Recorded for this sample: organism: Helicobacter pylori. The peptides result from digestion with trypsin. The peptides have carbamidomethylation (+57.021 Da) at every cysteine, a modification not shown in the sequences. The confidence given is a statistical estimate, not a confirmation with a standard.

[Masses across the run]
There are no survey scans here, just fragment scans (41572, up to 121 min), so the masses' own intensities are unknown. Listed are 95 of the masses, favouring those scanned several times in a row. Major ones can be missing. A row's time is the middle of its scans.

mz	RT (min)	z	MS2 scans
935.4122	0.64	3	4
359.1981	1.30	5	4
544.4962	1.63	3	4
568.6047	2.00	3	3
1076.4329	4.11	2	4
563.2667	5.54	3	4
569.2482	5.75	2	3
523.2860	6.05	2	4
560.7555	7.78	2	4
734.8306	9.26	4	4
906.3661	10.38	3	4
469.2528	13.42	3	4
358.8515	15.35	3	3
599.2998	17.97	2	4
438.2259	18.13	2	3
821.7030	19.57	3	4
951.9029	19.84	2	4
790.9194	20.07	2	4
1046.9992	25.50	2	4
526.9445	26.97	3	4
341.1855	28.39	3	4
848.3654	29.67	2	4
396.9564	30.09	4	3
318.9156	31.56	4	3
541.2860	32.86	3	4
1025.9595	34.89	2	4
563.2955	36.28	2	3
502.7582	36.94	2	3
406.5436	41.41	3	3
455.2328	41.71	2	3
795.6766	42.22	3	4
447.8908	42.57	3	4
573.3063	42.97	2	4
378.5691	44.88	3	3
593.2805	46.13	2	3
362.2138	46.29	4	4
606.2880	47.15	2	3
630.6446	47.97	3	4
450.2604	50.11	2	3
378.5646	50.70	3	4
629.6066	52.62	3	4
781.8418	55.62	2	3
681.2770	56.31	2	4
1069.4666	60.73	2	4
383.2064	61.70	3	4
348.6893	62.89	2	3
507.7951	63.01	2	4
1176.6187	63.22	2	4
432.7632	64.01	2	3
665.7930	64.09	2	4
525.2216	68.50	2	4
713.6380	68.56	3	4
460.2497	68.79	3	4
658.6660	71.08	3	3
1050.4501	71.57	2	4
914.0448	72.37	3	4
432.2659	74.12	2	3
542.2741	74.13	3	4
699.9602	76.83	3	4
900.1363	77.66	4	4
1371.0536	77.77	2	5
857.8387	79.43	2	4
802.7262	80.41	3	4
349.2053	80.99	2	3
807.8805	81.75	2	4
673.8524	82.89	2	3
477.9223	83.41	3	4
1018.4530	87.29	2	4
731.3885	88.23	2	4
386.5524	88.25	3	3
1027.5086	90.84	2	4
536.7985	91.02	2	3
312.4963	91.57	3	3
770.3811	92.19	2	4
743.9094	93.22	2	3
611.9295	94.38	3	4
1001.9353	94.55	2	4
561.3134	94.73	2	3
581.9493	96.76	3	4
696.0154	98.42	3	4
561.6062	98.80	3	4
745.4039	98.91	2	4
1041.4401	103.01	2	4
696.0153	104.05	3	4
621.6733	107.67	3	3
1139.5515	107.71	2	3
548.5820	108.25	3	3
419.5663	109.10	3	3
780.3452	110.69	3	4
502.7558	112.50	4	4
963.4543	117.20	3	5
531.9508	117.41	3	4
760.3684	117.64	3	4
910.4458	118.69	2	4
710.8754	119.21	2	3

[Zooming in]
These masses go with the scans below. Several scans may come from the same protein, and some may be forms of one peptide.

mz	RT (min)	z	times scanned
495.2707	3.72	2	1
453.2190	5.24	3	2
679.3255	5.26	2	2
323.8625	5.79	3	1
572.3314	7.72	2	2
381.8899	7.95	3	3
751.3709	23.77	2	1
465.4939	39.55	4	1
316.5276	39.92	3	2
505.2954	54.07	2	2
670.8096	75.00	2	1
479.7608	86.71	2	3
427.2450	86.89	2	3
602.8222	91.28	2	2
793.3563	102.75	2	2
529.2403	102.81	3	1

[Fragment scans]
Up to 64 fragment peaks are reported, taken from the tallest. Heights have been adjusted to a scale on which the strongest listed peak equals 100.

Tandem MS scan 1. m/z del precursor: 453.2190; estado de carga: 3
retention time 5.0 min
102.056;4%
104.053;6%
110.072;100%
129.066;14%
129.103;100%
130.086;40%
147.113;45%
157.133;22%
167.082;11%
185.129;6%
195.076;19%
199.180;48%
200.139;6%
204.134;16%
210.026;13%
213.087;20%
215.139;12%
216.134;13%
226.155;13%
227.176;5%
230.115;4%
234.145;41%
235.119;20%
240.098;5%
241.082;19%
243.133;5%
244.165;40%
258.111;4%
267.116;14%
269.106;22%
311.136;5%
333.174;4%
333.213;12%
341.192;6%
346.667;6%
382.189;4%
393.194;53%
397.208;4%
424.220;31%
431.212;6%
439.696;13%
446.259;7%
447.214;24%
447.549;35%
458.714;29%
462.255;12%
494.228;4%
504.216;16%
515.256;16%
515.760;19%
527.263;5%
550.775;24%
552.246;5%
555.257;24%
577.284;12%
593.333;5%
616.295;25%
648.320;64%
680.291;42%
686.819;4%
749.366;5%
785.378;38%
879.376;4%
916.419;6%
Putative peptide: QEALMHADEVSK (confidence 99%)
Source protein: SPOR domain-containing protein (F7218_00255, A0A7K1NY59)
Annotated peaks: 102.056 imm(E), 104.053 imm(M), 110.072 imm(H), 129.103 y_1-H2O, 130.086 y_1-NH3, 147.113 y_1, 157.133 internal AL-CO, 185.129 internal AL, 216.134 y_2-H2O, 230.115 a_2, 234.145 y_2, 240.098 b_2-H2O, 241.082 b_2-NH3, 258.111 b_2, 269.106 internal MH, 311.136 b_3-H2O, 333.213 y_3, 346.667 b_6-H2O^2, 382.189 internal LMH, 393.194 y_7^2, 424.220 b_4-H2O, 439.696 b_8-H2O^2, 447.214 prec-H2O^3, 447.549 prec-H2O^3 isotope, 458.714 y_8^2, 462.255 y_4, 504.216 b_9-H2O^2, 515.256 y_9^2, 515.760 y_9^2 isotope, 550.775 y_10^2, 555.257 b_5-H2O, 577.284 y_5, 648.320 y_6, 785.378 y_7, 879.376 b_8-NH3, 916.419 y_8

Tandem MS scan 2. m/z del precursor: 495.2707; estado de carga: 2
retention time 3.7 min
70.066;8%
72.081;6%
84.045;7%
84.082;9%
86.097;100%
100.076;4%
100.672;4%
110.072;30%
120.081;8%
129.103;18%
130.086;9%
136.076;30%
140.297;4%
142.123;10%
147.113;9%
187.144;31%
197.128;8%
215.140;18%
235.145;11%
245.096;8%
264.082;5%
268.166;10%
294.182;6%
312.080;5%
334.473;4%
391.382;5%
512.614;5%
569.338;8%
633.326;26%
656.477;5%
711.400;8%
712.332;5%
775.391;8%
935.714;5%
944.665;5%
Putative peptide: ITAAPM[Oxidation]IEK (confidence 90%)
Source protein: Holliday junction branch migration complex subunit RuvB (ruvB, Q9ZM57)
Annotated peaks: 70.066 imm(P), 84.045 imm(E-H2O), 84.082 imm(K-NH3), 86.097 imm(L/I), 129.103 y_1-H2O, 130.086 y_1-NH3, 147.113 y_1, 187.144 a_2, 197.128 b_2-H2O, 215.140 b_2, 245.096 internal PM[Oxidation], 268.166 b_3-H2O, 633.326 y_5, 711.400 y_7-CH4SO, 775.391 y_7

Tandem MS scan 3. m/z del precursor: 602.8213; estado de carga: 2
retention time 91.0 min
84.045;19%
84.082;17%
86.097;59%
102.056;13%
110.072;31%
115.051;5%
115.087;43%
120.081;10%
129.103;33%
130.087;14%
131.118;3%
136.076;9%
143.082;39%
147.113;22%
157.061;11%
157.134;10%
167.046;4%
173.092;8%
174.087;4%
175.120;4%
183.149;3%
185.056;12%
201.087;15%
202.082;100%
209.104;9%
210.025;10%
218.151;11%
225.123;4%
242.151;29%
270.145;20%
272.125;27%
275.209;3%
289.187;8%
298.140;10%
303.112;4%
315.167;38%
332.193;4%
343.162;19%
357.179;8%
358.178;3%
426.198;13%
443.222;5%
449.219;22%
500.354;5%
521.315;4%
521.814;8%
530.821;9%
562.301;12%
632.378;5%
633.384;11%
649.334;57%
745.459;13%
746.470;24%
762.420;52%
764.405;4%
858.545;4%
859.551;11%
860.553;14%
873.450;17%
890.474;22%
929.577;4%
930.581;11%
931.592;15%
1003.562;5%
Putative peptide: SNLQISICAAK (confidence 99%)
Source protein: Holliday junction branch migration complex subunit RuvB (ruvB, Q9ZM57)
Annotated peaks: 84.045 imm(Q-NH3), 84.082 imm(K-NH3), 86.097 imm(L/I), 115.087 internal AA-CO, 129.103 y_1-H2O, 130.087 y_1-NH3, 143.082 internal AA, 147.113 y_1, 174.087 a_2, 185.056 b_2-NH3, 202.082 b_2, 218.151 y_2, 242.151 internal LQ, 289.187 y_3, 298.140 b_3-NH3, 303.112 internal CAA, 315.167 b_3, 426.198 b_4-NH3, 443.222 b_4, 449.219 y_4, 562.301 y_5, 649.334 y_6, 762.420 y_7, 873.450 y_8-NH3, 890.474 y_8, 1003.562 y_9

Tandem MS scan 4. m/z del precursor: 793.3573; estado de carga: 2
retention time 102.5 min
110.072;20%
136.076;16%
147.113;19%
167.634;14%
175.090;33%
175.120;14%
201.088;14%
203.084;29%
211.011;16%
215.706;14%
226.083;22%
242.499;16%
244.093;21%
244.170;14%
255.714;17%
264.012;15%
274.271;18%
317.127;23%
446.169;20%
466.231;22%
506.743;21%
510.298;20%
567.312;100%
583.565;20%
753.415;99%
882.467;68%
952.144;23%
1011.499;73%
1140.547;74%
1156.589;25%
Putative peptide: MANEEEESVGSYIK (confidence 99%)
Source protein: CopG family transcriptional regulator (F7209_01495, A0ABD6HH30)
Annotated peaks: 136.076 imm(Y), 147.113 y_1, 175.090 a_2, 203.084 b_2, 226.083 internal NE-H2O, 244.093 internal NE, 317.127 b_3, 446.169 b_4, 510.298 y_4, 567.312 y_5, 753.415 y_7, 882.467 y_8, 1011.499 y_9, 1140.547 y_10

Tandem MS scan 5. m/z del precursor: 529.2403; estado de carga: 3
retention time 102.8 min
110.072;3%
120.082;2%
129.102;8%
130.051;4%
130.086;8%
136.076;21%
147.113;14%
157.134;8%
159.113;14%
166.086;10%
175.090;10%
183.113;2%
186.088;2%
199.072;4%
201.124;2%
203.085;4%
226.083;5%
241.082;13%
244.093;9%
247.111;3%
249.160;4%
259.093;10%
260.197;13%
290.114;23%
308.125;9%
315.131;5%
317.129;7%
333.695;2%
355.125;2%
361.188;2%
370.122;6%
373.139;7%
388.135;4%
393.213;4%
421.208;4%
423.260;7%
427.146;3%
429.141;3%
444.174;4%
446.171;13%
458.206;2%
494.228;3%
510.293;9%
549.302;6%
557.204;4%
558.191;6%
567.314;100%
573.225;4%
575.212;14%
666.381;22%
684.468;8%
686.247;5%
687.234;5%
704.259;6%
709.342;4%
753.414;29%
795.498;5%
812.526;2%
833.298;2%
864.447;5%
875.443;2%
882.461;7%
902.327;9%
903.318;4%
The same neutral mass as scan 4, in a different charge state and at about the same time. The peaks in common include that scan's b_2, b_3, b_4, y_1, y_4, y_5, y_7 and y_8.
Putative peptide: MANEEEESVGSYIK (confidence 99%)
Source protein: CopG family transcriptional regulator (F7209_01495, A0ABD6HH30)
Annotated peaks: 129.102 y_1-H2O, 130.086 y_1-NH3, 136.076 imm(Y), 147.113 y_1, 175.090 a_2, 186.088 internal AN, 203.085 b_2, 226.083 internal NE-H2O, 241.082 internal EE-H2O, 244.093 internal NE, 259.093 internal EE, 260.197 y_2, 290.114 internal GSY-H2O, 308.125 internal GSY, 315.131 internal ANE, 317.129 b_3, 333.695 y_6^2, 370.122 internal EEE-H2O, 388.135 internal EEE, 421.208 internal GSYI, 423.260 y_3, 429.141 b_4-NH3, 444.174 internal ANEE, 446.171 b_4, 510.293 y_4, 549.302 y_5-H2O, 557.204 b_5-H2O, 558.191 b_5-NH3, 567.314 y_5, 575.212 b_5, 666.381 y_6, 686.247 b_6-H2O, 687.234 b_6-NH3, 704.259 b_6, 753.414 y_7, 833.298 b_7, 864.447 y_8-H2O, 882.461 y_8, 902.327 b_8-H2O

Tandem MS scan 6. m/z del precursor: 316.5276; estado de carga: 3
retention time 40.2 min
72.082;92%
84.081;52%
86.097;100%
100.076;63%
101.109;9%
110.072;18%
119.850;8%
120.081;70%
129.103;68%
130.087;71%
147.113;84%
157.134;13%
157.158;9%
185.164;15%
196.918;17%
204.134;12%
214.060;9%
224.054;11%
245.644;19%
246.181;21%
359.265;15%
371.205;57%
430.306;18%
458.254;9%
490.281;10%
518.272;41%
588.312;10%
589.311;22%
Putative peptide: VRDFALVK (confidence 99%)
Source protein: Holliday junction branch migration complex subunit RuvB (ruvB, Q9ZM57)
Annotated peaks: 72.082 imm(V), 84.081 imm(K-NH3), 86.097 imm(L/I), 101.109 imm(K), 120.081 b_2-NH3^2, 129.103 y_1-H2O, 130.087 y_1-NH3, 147.113 y_1, 246.181 y_2, 359.265 y_3, 371.205 b_3, 430.306 y_4, 490.281 a_4, 518.272 b_4, 589.311 b_5

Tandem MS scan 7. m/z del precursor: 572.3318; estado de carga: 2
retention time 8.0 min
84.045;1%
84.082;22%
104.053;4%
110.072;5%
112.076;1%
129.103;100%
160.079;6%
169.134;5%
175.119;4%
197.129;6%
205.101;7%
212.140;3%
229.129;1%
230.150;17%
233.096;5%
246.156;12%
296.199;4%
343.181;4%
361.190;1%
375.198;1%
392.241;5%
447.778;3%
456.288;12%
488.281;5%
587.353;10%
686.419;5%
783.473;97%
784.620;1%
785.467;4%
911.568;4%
Putative peptide: MTKPVVIEAR (confidence 99%)
Source protein: SPOR domain-containing protein (F7218_00255, A0A7K1NY59)
Annotated peaks: 84.045 imm(E-H2O), 84.082 imm(K-NH3), 104.053 imm(M), 169.134 internal PV-CO, 175.119 y_1, 197.129 internal PV, 205.101 a_2, 212.140 internal TK-H2O, 229.129 y_2-NH3, 230.150 internal TK, 233.096 b_2, 246.156 y_2, 296.199 internal PVV, 343.181 b_3-H2O, 361.190 b_3, 375.198 y_3, 392.241 y_7^2, 447.778 y_8-NH3^2, 456.288 y_8^2, 488.281 y_4, 587.353 y_5, 686.419 y_6, 783.473 y_7, 911.568 y_8

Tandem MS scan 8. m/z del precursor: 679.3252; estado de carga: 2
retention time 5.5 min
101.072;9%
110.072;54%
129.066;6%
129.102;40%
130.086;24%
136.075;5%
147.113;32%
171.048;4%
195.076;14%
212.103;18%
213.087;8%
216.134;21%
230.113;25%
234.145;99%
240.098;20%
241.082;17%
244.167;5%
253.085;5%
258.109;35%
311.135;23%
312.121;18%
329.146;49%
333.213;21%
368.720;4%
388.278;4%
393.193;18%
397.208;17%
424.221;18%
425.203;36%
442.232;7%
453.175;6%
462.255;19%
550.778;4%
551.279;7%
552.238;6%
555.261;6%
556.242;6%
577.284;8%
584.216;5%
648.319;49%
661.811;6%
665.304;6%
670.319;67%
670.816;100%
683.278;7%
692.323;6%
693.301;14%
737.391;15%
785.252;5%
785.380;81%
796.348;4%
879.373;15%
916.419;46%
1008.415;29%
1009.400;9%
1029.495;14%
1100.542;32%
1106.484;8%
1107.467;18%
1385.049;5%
Same neutral mass as scan 1, in a different charge state. Recurring here: that scan's y_3, y_4, y_5, y_6, y_7, y_7^2, y_8 and y_10^2.
Putative peptide: QEALMHADEVSK (confidence 99%)
Source protein: SPOR domain-containing protein (F7218_00255, A0A7K1NY59)
Annotated peaks: 101.072 a_1, 110.072 imm(H), 129.102 y_1-H2O, 130.086 y_1-NH3, 147.113 y_1, 216.134 y_2-H2O, 230.113 a_2, 234.145 y_2, 240.098 b_2-H2O, 241.082 b_2-NH3, 258.109 b_2, 311.135 b_3-H2O, 312.121 b_3-NH3, 329.146 b_3, 333.213 y_3, 393.193 y_7^2, 424.221 b_4-H2O, 425.203 b_4-NH3, 442.232 b_4, 453.175 internal HADE, 462.255 y_4, 550.778 y_10^2, 555.261 b_5-H2O, 556.242 b_5-NH3, 577.284 y_5, 648.319 y_6, 670.319 prec-H2O^2, 670.816 prec-NH3^2, 692.323 b_6-H2O, 693.301 b_6-NH3, 785.380 y_7, 879.373 b_8-NH3, 916.419 y_8, 1008.415 b_9-NH3, 1029.495 y_9, 1100.542 y_10, 1106.484 b_10-H2O

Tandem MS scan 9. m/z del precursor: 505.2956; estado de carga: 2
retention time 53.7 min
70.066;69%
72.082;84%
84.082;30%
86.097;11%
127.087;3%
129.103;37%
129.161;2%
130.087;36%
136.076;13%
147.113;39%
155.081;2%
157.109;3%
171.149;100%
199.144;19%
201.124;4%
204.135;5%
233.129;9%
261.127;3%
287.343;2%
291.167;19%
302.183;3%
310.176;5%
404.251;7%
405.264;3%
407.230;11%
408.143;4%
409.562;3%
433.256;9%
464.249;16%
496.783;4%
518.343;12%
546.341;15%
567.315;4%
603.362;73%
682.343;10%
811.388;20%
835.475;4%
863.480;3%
Putative peptide: RYLIGPYK (confidence 99%)
Source protein: SPOR domain-containing protein (F7218_00255, A0A7K1NY59)
Annotated peaks: 70.066 imm(P), 84.082 imm(K-NH3), 86.097 imm(L/I), 127.087 internal GP-CO, 129.103 y_1-H2O, 130.087 y_1-NH3, 136.076 imm(Y), 147.113 y_1, 155.081 internal GP, 302.183 b_5^2, 310.176 y_2, 405.264 a_3, 407.230 y_3, 433.256 b_3, 464.249 y_4, 496.783 prec-NH3^2, 518.343 a_4, 546.341 b_4, 603.362 b_5, 863.480 b_7
Another precursor seems to contribute: VVEDYLSGK, 2+, precursor 505.26. Ions: 199.144 b_2, 204.135 y_2, 291.167 y_3, 404.251 y_4, 567.315 y_5, 682.343 y_6, 811.388 y_7

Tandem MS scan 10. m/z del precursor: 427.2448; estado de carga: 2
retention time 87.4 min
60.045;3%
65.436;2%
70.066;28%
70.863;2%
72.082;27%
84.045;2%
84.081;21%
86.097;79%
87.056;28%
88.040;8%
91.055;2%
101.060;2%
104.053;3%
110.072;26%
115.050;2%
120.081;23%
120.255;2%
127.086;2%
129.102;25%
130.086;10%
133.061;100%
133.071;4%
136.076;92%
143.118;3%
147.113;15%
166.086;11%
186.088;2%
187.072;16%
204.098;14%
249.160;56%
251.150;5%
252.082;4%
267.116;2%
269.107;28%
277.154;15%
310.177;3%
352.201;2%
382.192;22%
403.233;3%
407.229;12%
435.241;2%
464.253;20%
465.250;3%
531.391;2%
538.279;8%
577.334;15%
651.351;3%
Relative to scan 9, the neutral mass is about 156.10 Da lighter. Recurring here: that scan's y_1, y_2, y_3 and y_4. Moved by the same mass: scan 9's b_3 to 277.154 (b_2 here).
Putative peptide: YLIGPYK (confidence 99%)
Source protein: SPOR domain-containing protein (F7218_00255, A0A7K1NY59)
Annotated peaks: 70.066 imm(P), 84.081 imm(K-NH3), 86.097 imm(L/I), 129.102 y_1-H2O, 130.086 y_1-NH3, 136.076 imm(Y), 147.113 y_1, 249.160 a_2, 277.154 b_2, 310.177 y_2, 407.229 y_3, 464.253 y_4, 577.334 y_5

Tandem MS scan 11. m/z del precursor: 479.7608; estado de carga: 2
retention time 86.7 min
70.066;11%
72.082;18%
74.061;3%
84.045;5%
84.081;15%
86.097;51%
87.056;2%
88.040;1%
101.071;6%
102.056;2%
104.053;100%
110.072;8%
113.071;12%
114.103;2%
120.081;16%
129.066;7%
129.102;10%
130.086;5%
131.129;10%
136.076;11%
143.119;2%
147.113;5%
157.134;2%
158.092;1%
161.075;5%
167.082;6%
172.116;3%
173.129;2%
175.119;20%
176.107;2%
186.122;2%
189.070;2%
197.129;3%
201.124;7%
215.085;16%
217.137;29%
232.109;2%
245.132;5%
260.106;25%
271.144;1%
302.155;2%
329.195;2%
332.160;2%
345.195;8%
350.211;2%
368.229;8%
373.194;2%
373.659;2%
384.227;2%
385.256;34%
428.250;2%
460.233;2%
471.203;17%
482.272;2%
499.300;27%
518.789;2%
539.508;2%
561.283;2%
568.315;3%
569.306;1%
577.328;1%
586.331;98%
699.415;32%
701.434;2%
Putative peptide: AGMLSNPLR (confidence 99%)
Source protein: Holliday junction branch migration complex subunit RuvB (ruvB, Q9ZM57)
Annotated peaks: 70.066 imm(P), 86.097 imm(L/I), 87.056 imm(N), 101.071 a_2, 104.053 imm(M), 129.066 b_2, 158.092 y_1-NH3, 161.075 internal GM-CO, 173.129 internal LS-CO, 175.119 y_1, 189.070 internal GM, 201.124 internal LS, 217.137 internal ML-CO, 232.109 a_3, 245.132 internal ML, 260.106 b_3, 302.155 internal GML, 345.195 a_4, 350.211 y_6^2, 368.229 y_3-NH3, 373.194 b_4, 385.256 y_3, 482.272 y_4-NH3, 499.300 y_4, 568.315 y_5-H2O, 569.306 y_5-NH3, 586.331 y_5, 699.415 y_6

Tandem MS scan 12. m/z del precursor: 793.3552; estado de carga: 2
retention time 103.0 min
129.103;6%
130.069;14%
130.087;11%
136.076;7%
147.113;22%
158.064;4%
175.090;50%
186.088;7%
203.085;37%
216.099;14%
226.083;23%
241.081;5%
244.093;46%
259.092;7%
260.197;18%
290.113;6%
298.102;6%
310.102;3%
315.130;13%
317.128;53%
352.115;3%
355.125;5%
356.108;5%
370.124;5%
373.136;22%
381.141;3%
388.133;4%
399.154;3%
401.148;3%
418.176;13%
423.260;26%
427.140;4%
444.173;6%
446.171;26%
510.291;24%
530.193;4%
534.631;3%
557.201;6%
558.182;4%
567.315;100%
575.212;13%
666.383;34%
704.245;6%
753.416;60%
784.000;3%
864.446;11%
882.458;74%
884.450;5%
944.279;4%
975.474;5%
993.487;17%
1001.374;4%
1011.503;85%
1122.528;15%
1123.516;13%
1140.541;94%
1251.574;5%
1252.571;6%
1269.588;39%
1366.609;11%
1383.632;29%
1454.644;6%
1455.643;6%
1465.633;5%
The same neutral mass as scan 5, in a different charge state and at about the same time. Shared peaks include scan 5's y_1, y_2, y_3, y_4, y_5, y_6, y_7 and y_8.
Putative peptide: MANEEEESVGSYIK (confidence 99%)
Source protein: CopG family transcriptional regulator (F7209_01495, A0ABD6HH30)
Annotated peaks: 129.103 y_1-H2O, 130.087 y_1-NH3, 136.076 imm(Y), 147.113 y_1, 175.090 a_2, 186.088 internal AN, 203.085 b_2, 216.099 internal NE-CO, 226.083 internal NE-H2O, 241.081 internal EE-H2O, 244.093 internal NE, 259.092 internal EE, 260.197 y_2, 315.130 internal ANE, 317.128 b_3, 355.125 internal NEE-H2O, 370.124 internal EEE-H2O, 373.136 internal NEE, 388.133 internal EEE, 418.176 a_4, 423.260 y_3, 444.173 internal ANEE, 446.171 b_4, 510.291 y_4, 557.201 b_5-H2O, 558.182 b_5-NH3, 567.315 y_5, 575.212 b_5, 666.383 y_6, 753.416 y_7, 864.446 y_8-H2O, 882.458 y_8, 993.487 y_9-H2O, 1011.503 y_9, 1122.528 y_10-H2O, 1123.516 y_10-NH3, 1140.541 y_10, 1251.574 y_11-H2O, 1252.571 y_11-NH3, 1269.588 y_11, 1366.609 y_12-NH3, 1383.632 y_12

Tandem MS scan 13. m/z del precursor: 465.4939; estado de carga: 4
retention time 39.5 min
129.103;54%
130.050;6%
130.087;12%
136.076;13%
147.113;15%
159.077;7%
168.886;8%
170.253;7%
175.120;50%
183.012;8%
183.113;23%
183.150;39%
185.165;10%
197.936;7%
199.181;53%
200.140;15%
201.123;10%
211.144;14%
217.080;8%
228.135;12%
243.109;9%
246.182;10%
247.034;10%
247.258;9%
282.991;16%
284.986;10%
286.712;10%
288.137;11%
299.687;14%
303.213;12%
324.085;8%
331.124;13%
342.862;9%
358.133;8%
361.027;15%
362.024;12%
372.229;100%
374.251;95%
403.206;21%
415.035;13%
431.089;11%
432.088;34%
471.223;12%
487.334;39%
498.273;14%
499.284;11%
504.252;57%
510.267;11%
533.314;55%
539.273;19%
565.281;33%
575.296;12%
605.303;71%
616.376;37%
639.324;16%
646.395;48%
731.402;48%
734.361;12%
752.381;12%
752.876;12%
Putative peptide: LNQDIKEESADEIAKR (confidence 99%)
Source protein: Holliday junction branch migration complex subunit RuvB (ruvB, Q9ZM57)
Annotated peaks: 175.120 y_1, 200.140 a_2, 228.135 b_2, 299.687 y_5-H2O^2, 303.213 y_2, 358.133 internal NQD, 374.251 y_3, 471.223 b_4, 487.334 y_4, 565.281 y_10-H2O^2, 616.376 y_5, 731.402 y_6, 752.381 y_13^2, 752.876 y_13^2 isotope

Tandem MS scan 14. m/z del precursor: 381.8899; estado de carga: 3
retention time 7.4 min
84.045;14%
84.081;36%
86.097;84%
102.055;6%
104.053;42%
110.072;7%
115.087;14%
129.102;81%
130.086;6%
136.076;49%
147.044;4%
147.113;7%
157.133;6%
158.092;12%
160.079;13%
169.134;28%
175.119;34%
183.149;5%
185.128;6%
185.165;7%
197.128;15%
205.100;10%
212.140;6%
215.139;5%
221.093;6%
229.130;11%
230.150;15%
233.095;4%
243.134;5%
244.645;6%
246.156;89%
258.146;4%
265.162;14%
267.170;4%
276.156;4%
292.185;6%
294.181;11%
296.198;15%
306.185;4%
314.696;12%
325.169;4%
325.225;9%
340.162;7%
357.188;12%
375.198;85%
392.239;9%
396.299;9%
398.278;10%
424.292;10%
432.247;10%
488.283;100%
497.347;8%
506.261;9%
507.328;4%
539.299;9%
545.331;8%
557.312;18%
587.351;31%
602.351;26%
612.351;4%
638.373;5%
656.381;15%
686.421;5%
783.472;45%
The same neutral mass as scan 7, in a different charge state. Shared peaks include scan 7's y_1, y_2, y_3, y_4, y_5, y_6, y_7 and y_7^2.
Putative peptide: MTKPVVIEAR (confidence 99%)
Source protein: SPOR domain-containing protein (F7218_00255, A0A7K1NY59)
Annotated peaks: 84.045 imm(E-H2O), 84.081 imm(K-NH3), 86.097 imm(L/I), 102.055 imm(E), 104.053 imm(M), 158.092 y_1-NH3, 169.134 internal PV-CO, 175.119 y_1, 197.128 internal PV, 205.100 a_2, 212.140 internal TK-H2O, 215.139 internal IE-CO, 229.130 y_2-NH3, 230.150 internal TK, 233.095 b_2, 243.134 internal IE, 244.645 y_4^2, 246.156 y_2, 294.181 y_5^2, 296.198 internal PVV, 325.225 internal KPV, 357.188 y_3-H2O, 375.198 y_3, 392.239 y_7^2, 424.292 internal KPVV, 488.283 y_4, 539.299 b_5-H2O, 557.312 b_5, 587.351 y_5, 638.373 b_6-H2O, 656.381 b_6, 686.421 y_6, 783.472 y_7

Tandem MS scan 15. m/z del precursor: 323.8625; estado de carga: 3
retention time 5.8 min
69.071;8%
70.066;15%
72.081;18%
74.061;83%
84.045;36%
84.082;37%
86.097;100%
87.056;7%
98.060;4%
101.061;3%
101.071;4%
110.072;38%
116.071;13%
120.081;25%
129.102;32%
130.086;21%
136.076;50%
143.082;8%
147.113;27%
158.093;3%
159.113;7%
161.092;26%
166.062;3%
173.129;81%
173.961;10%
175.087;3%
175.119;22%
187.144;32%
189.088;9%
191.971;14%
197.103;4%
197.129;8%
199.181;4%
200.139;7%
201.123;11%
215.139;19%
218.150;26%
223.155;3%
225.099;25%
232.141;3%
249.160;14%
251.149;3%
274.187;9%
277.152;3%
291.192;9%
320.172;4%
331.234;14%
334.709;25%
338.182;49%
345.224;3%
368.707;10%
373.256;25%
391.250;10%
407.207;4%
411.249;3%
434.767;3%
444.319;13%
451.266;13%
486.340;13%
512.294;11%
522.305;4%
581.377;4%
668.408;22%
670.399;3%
Putative peptide: TSISHIIAK (confidence 99%)
Source protein: Holliday junction branch migration complex subunit RuvB (ruvB, Q9ZM57)
Annotated peaks: 74.061 y_1^2, 84.082 imm(K-NH3), 86.097 imm(L/I), 110.072 imm(H), 129.102 y_1-H2O, 130.086 y_1-NH3, 147.113 y_1, 161.092 a_2, 189.088 b_2, 200.139 y_2-H2O, 201.123 y_2-NH3, 218.150 y_2, 291.192 y_5^2, 320.172 internal ISH-H2O, 331.234 y_3, 334.709 y_6^2, 338.182 internal ISH, 391.250 y_7^2, 434.767 y_8^2, 444.319 y_4, 451.266 internal ISHI, 581.377 y_5, 668.408 y_6

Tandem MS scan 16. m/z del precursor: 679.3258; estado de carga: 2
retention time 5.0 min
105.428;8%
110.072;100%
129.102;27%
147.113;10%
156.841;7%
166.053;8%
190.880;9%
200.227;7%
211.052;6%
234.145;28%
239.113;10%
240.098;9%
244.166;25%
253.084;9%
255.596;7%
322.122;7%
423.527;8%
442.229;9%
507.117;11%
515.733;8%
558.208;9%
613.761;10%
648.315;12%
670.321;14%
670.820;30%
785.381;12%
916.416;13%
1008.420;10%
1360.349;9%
The same precursor as scan 8. Shared peaks include scan 8's b_4, y_1, y_2, y_6, y_7 and y_8.
Putative peptide: QEALMHADEVSK (confidence 90%)
Source protein: SPOR domain-containing protein (F7218_00255, A0A7K1NY59)
Annotated peaks: 110.072 imm(H), 129.102 y_1-H2O, 147.113 y_1, 234.145 y_2, 240.098 b_2-H2O, 442.229 b_4, 648.315 y_6, 670.321 prec-H2O^2, 670.820 prec-NH3^2, 785.381 y_7, 916.416 y_8, 1008.420 b_9-NH3

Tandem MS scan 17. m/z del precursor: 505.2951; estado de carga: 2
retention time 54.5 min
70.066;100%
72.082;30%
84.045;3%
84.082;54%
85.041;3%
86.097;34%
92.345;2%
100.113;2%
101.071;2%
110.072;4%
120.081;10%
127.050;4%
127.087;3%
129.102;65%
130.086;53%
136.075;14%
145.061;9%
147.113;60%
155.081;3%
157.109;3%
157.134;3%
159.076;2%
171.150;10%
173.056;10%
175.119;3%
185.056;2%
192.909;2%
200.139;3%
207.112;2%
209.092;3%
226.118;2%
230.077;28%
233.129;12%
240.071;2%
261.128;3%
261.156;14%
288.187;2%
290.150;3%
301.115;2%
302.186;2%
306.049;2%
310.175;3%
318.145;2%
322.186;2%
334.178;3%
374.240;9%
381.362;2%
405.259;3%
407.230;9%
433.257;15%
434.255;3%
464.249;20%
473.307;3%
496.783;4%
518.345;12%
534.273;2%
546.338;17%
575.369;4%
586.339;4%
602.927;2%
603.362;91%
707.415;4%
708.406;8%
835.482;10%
The same precursor as scan 9. Recurring here: scan 9's b_3, b_4, b_5, b_5^2, y_1, y_2, y_3 and y_4.
Putative peptide: RYLIGPYK (confidence 99%)
Source protein: SPOR domain-containing protein (F7218_00255, A0A7K1NY59)
Annotated peaks: 70.066 imm(P), 84.082 imm(K-NH3), 86.097 imm(L/I), 127.087 internal GP-CO, 129.102 y_1-H2O, 130.086 y_1-NH3, 136.075 imm(Y), 147.113 y_1, 155.081 internal GP, 302.186 b_5^2, 310.175 y_2, 318.145 internal GPY, 405.259 a_3, 407.230 y_3, 433.257 b_3, 464.249 y_4, 496.783 prec-NH3^2, 518.345 a_4, 546.338 b_4, 575.369 a_5, 586.339 b_5-NH3, 603.362 b_5
Another precursor seems to contribute: DGGASFVINK, 2+, precursor 504.26. Ions: 173.056 b_2, 230.077 b_3, 261.156 y_2, 301.115 b_4, 374.240 y_3, 473.307 y_4

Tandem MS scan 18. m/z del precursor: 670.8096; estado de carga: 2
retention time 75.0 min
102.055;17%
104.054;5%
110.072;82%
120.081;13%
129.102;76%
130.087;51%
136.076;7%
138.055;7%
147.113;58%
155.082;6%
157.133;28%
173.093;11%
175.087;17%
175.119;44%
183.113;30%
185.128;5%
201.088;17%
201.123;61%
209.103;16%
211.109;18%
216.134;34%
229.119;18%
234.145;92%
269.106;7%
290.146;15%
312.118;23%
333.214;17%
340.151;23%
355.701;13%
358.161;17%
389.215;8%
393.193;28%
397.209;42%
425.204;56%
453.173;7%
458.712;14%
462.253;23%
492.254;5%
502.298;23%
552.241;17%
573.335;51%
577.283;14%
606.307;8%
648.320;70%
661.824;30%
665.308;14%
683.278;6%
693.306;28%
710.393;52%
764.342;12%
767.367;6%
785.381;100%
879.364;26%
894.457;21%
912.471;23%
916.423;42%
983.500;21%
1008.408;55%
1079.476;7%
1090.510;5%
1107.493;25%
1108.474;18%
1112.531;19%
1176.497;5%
Compared with scan 1, this peptide measures about 17.03 Da lighter. Shared peaks include scan 1's y_3, y_4, y_5, y_6, y_7, y_7^2, y_8 and y_8^2.
Putative peptide: [Gln->pyro-Glu]-QEALMHADEVSK (confidence 99%)
Source protein: SPOR domain-containing protein (F7218_00255, A0A7K1NY59)
Annotated peaks: 102.055 imm(E), 104.054 imm(M), 110.072 imm(H), 129.102 y_1-H2O, 130.087 y_1-NH3, 147.113 y_1, 157.133 internal AL-CO, 173.093 internal EA-CO, 185.128 internal AL, 201.088 internal EA, 201.123 internal EV-CO, 209.103 internal HA, 211.109 internal EV-H2O, 216.134 y_2-H2O, 229.119 internal EV, 234.145 y_2, 269.106 internal MH, 312.118 b_3, 333.214 y_3, 393.193 y_7^2, 397.209 a_4, 425.204 b_4, 453.173 internal HADE, 458.712 y_8^2, 462.253 y_4, 577.283 y_5, 648.320 y_6, 665.308 a_6, 693.306 b_6, 764.342 b_7, 767.367 y_7-H2O, 785.381 y_7, 879.364 b_8, 916.423 y_8, 1008.408 b_9, 1079.476 a_10, 1107.493 b_10, 1176.497 b_11-H2O

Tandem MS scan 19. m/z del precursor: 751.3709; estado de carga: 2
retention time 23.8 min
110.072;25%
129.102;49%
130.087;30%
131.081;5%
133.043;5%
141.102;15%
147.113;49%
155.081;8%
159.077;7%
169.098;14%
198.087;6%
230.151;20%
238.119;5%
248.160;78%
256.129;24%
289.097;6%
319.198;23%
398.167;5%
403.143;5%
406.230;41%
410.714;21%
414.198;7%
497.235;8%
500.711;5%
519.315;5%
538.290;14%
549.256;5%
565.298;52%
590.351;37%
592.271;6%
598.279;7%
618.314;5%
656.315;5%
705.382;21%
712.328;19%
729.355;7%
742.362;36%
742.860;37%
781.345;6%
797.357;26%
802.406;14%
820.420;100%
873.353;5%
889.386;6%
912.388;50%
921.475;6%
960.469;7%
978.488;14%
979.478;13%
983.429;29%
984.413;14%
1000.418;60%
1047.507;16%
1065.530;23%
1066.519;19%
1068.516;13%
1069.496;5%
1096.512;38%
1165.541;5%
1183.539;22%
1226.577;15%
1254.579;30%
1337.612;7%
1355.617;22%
Putative peptide: QEALM[Oxidation]HADEVSKK (confidence 75%)
Source protein: SPOR domain-containing protein (F7218_00255, A0A7K1NY59), if the peptide is right
Annotated peaks: 110.072 imm(H), 129.102 y_1-H2O, 130.087 y_1-NH3, 147.113 y_1, 590.351 y_5, 705.382 y_6, 742.362 prec-H2O^2, 742.860 prec-NH3^2, 797.357 b_7, 912.388 b_8, 1337.612 b_12-H2O, 1355.617 b_12

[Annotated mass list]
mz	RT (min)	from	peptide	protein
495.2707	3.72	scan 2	ITAAPM[Oxidation]IEK	ruvB
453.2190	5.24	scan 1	QEALMHADEVSK	SPOR domain-containing protein (A0A7K1NY59)
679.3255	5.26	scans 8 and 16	QEALMHADEVSK	SPOR domain-containing protein (A0A7K1NY59)
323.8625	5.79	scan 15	TSISHIIAK	ruvB
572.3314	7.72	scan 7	MTKPVVIEAR	SPOR domain-containing protein (A0A7K1NY59)
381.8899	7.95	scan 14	MTKPVVIEAR	SPOR domain-containing protein (A0A7K1NY59)
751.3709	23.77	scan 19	QEALM[Oxidation]HADEVSKK (uncertain)	SPOR domain-containing protein (A0A7K1NY59), if the peptide is right
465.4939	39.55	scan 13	LNQDIKEESADEIAKR	ruvB
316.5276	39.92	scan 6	VRDFALVK	ruvB
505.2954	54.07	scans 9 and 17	RYLIGPYK	SPOR domain-containing protein (A0A7K1NY59)
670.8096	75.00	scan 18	[Gln->pyro-Glu]-QEALMHADEVSK	SPOR domain-containing protein (A0A7K1NY59)
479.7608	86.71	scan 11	AGMLSNPLR	ruvB
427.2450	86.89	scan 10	YLIGPYK	SPOR domain-containing protein (A0A7K1NY59)
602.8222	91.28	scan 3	SNLQISICAAK	ruvB
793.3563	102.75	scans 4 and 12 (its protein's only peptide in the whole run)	MANEEEESVGSYIK	CopG family transcriptional regulator (A0ABD6HH30) (rests on one peptide)
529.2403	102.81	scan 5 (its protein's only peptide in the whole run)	MANEEEESVGSYIK	CopG family transcriptional regulator (A0ABD6HH30) (rests on one peptide)

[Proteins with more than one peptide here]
- Scans 1, 7, 8, 9, 10, 14, 16, 17 and 18: 4 peptides of SPOR domain-containing protein (F7218_00255, A0A7K1NY59). These scans cover residues 237-244, 247-258 and 260-269 of its 269 residues. Scan 19 may belong here too.
- Scans 2, 3, 6, 11, 13 and 15: 6 peptides of Holliday junction branch migration complex subunit RuvB (ruvB, Q9ZM57). These scans cover residues 37-47, 67-75, 83-91, 162-170, 198-213 and 228-235 of its 336 residues.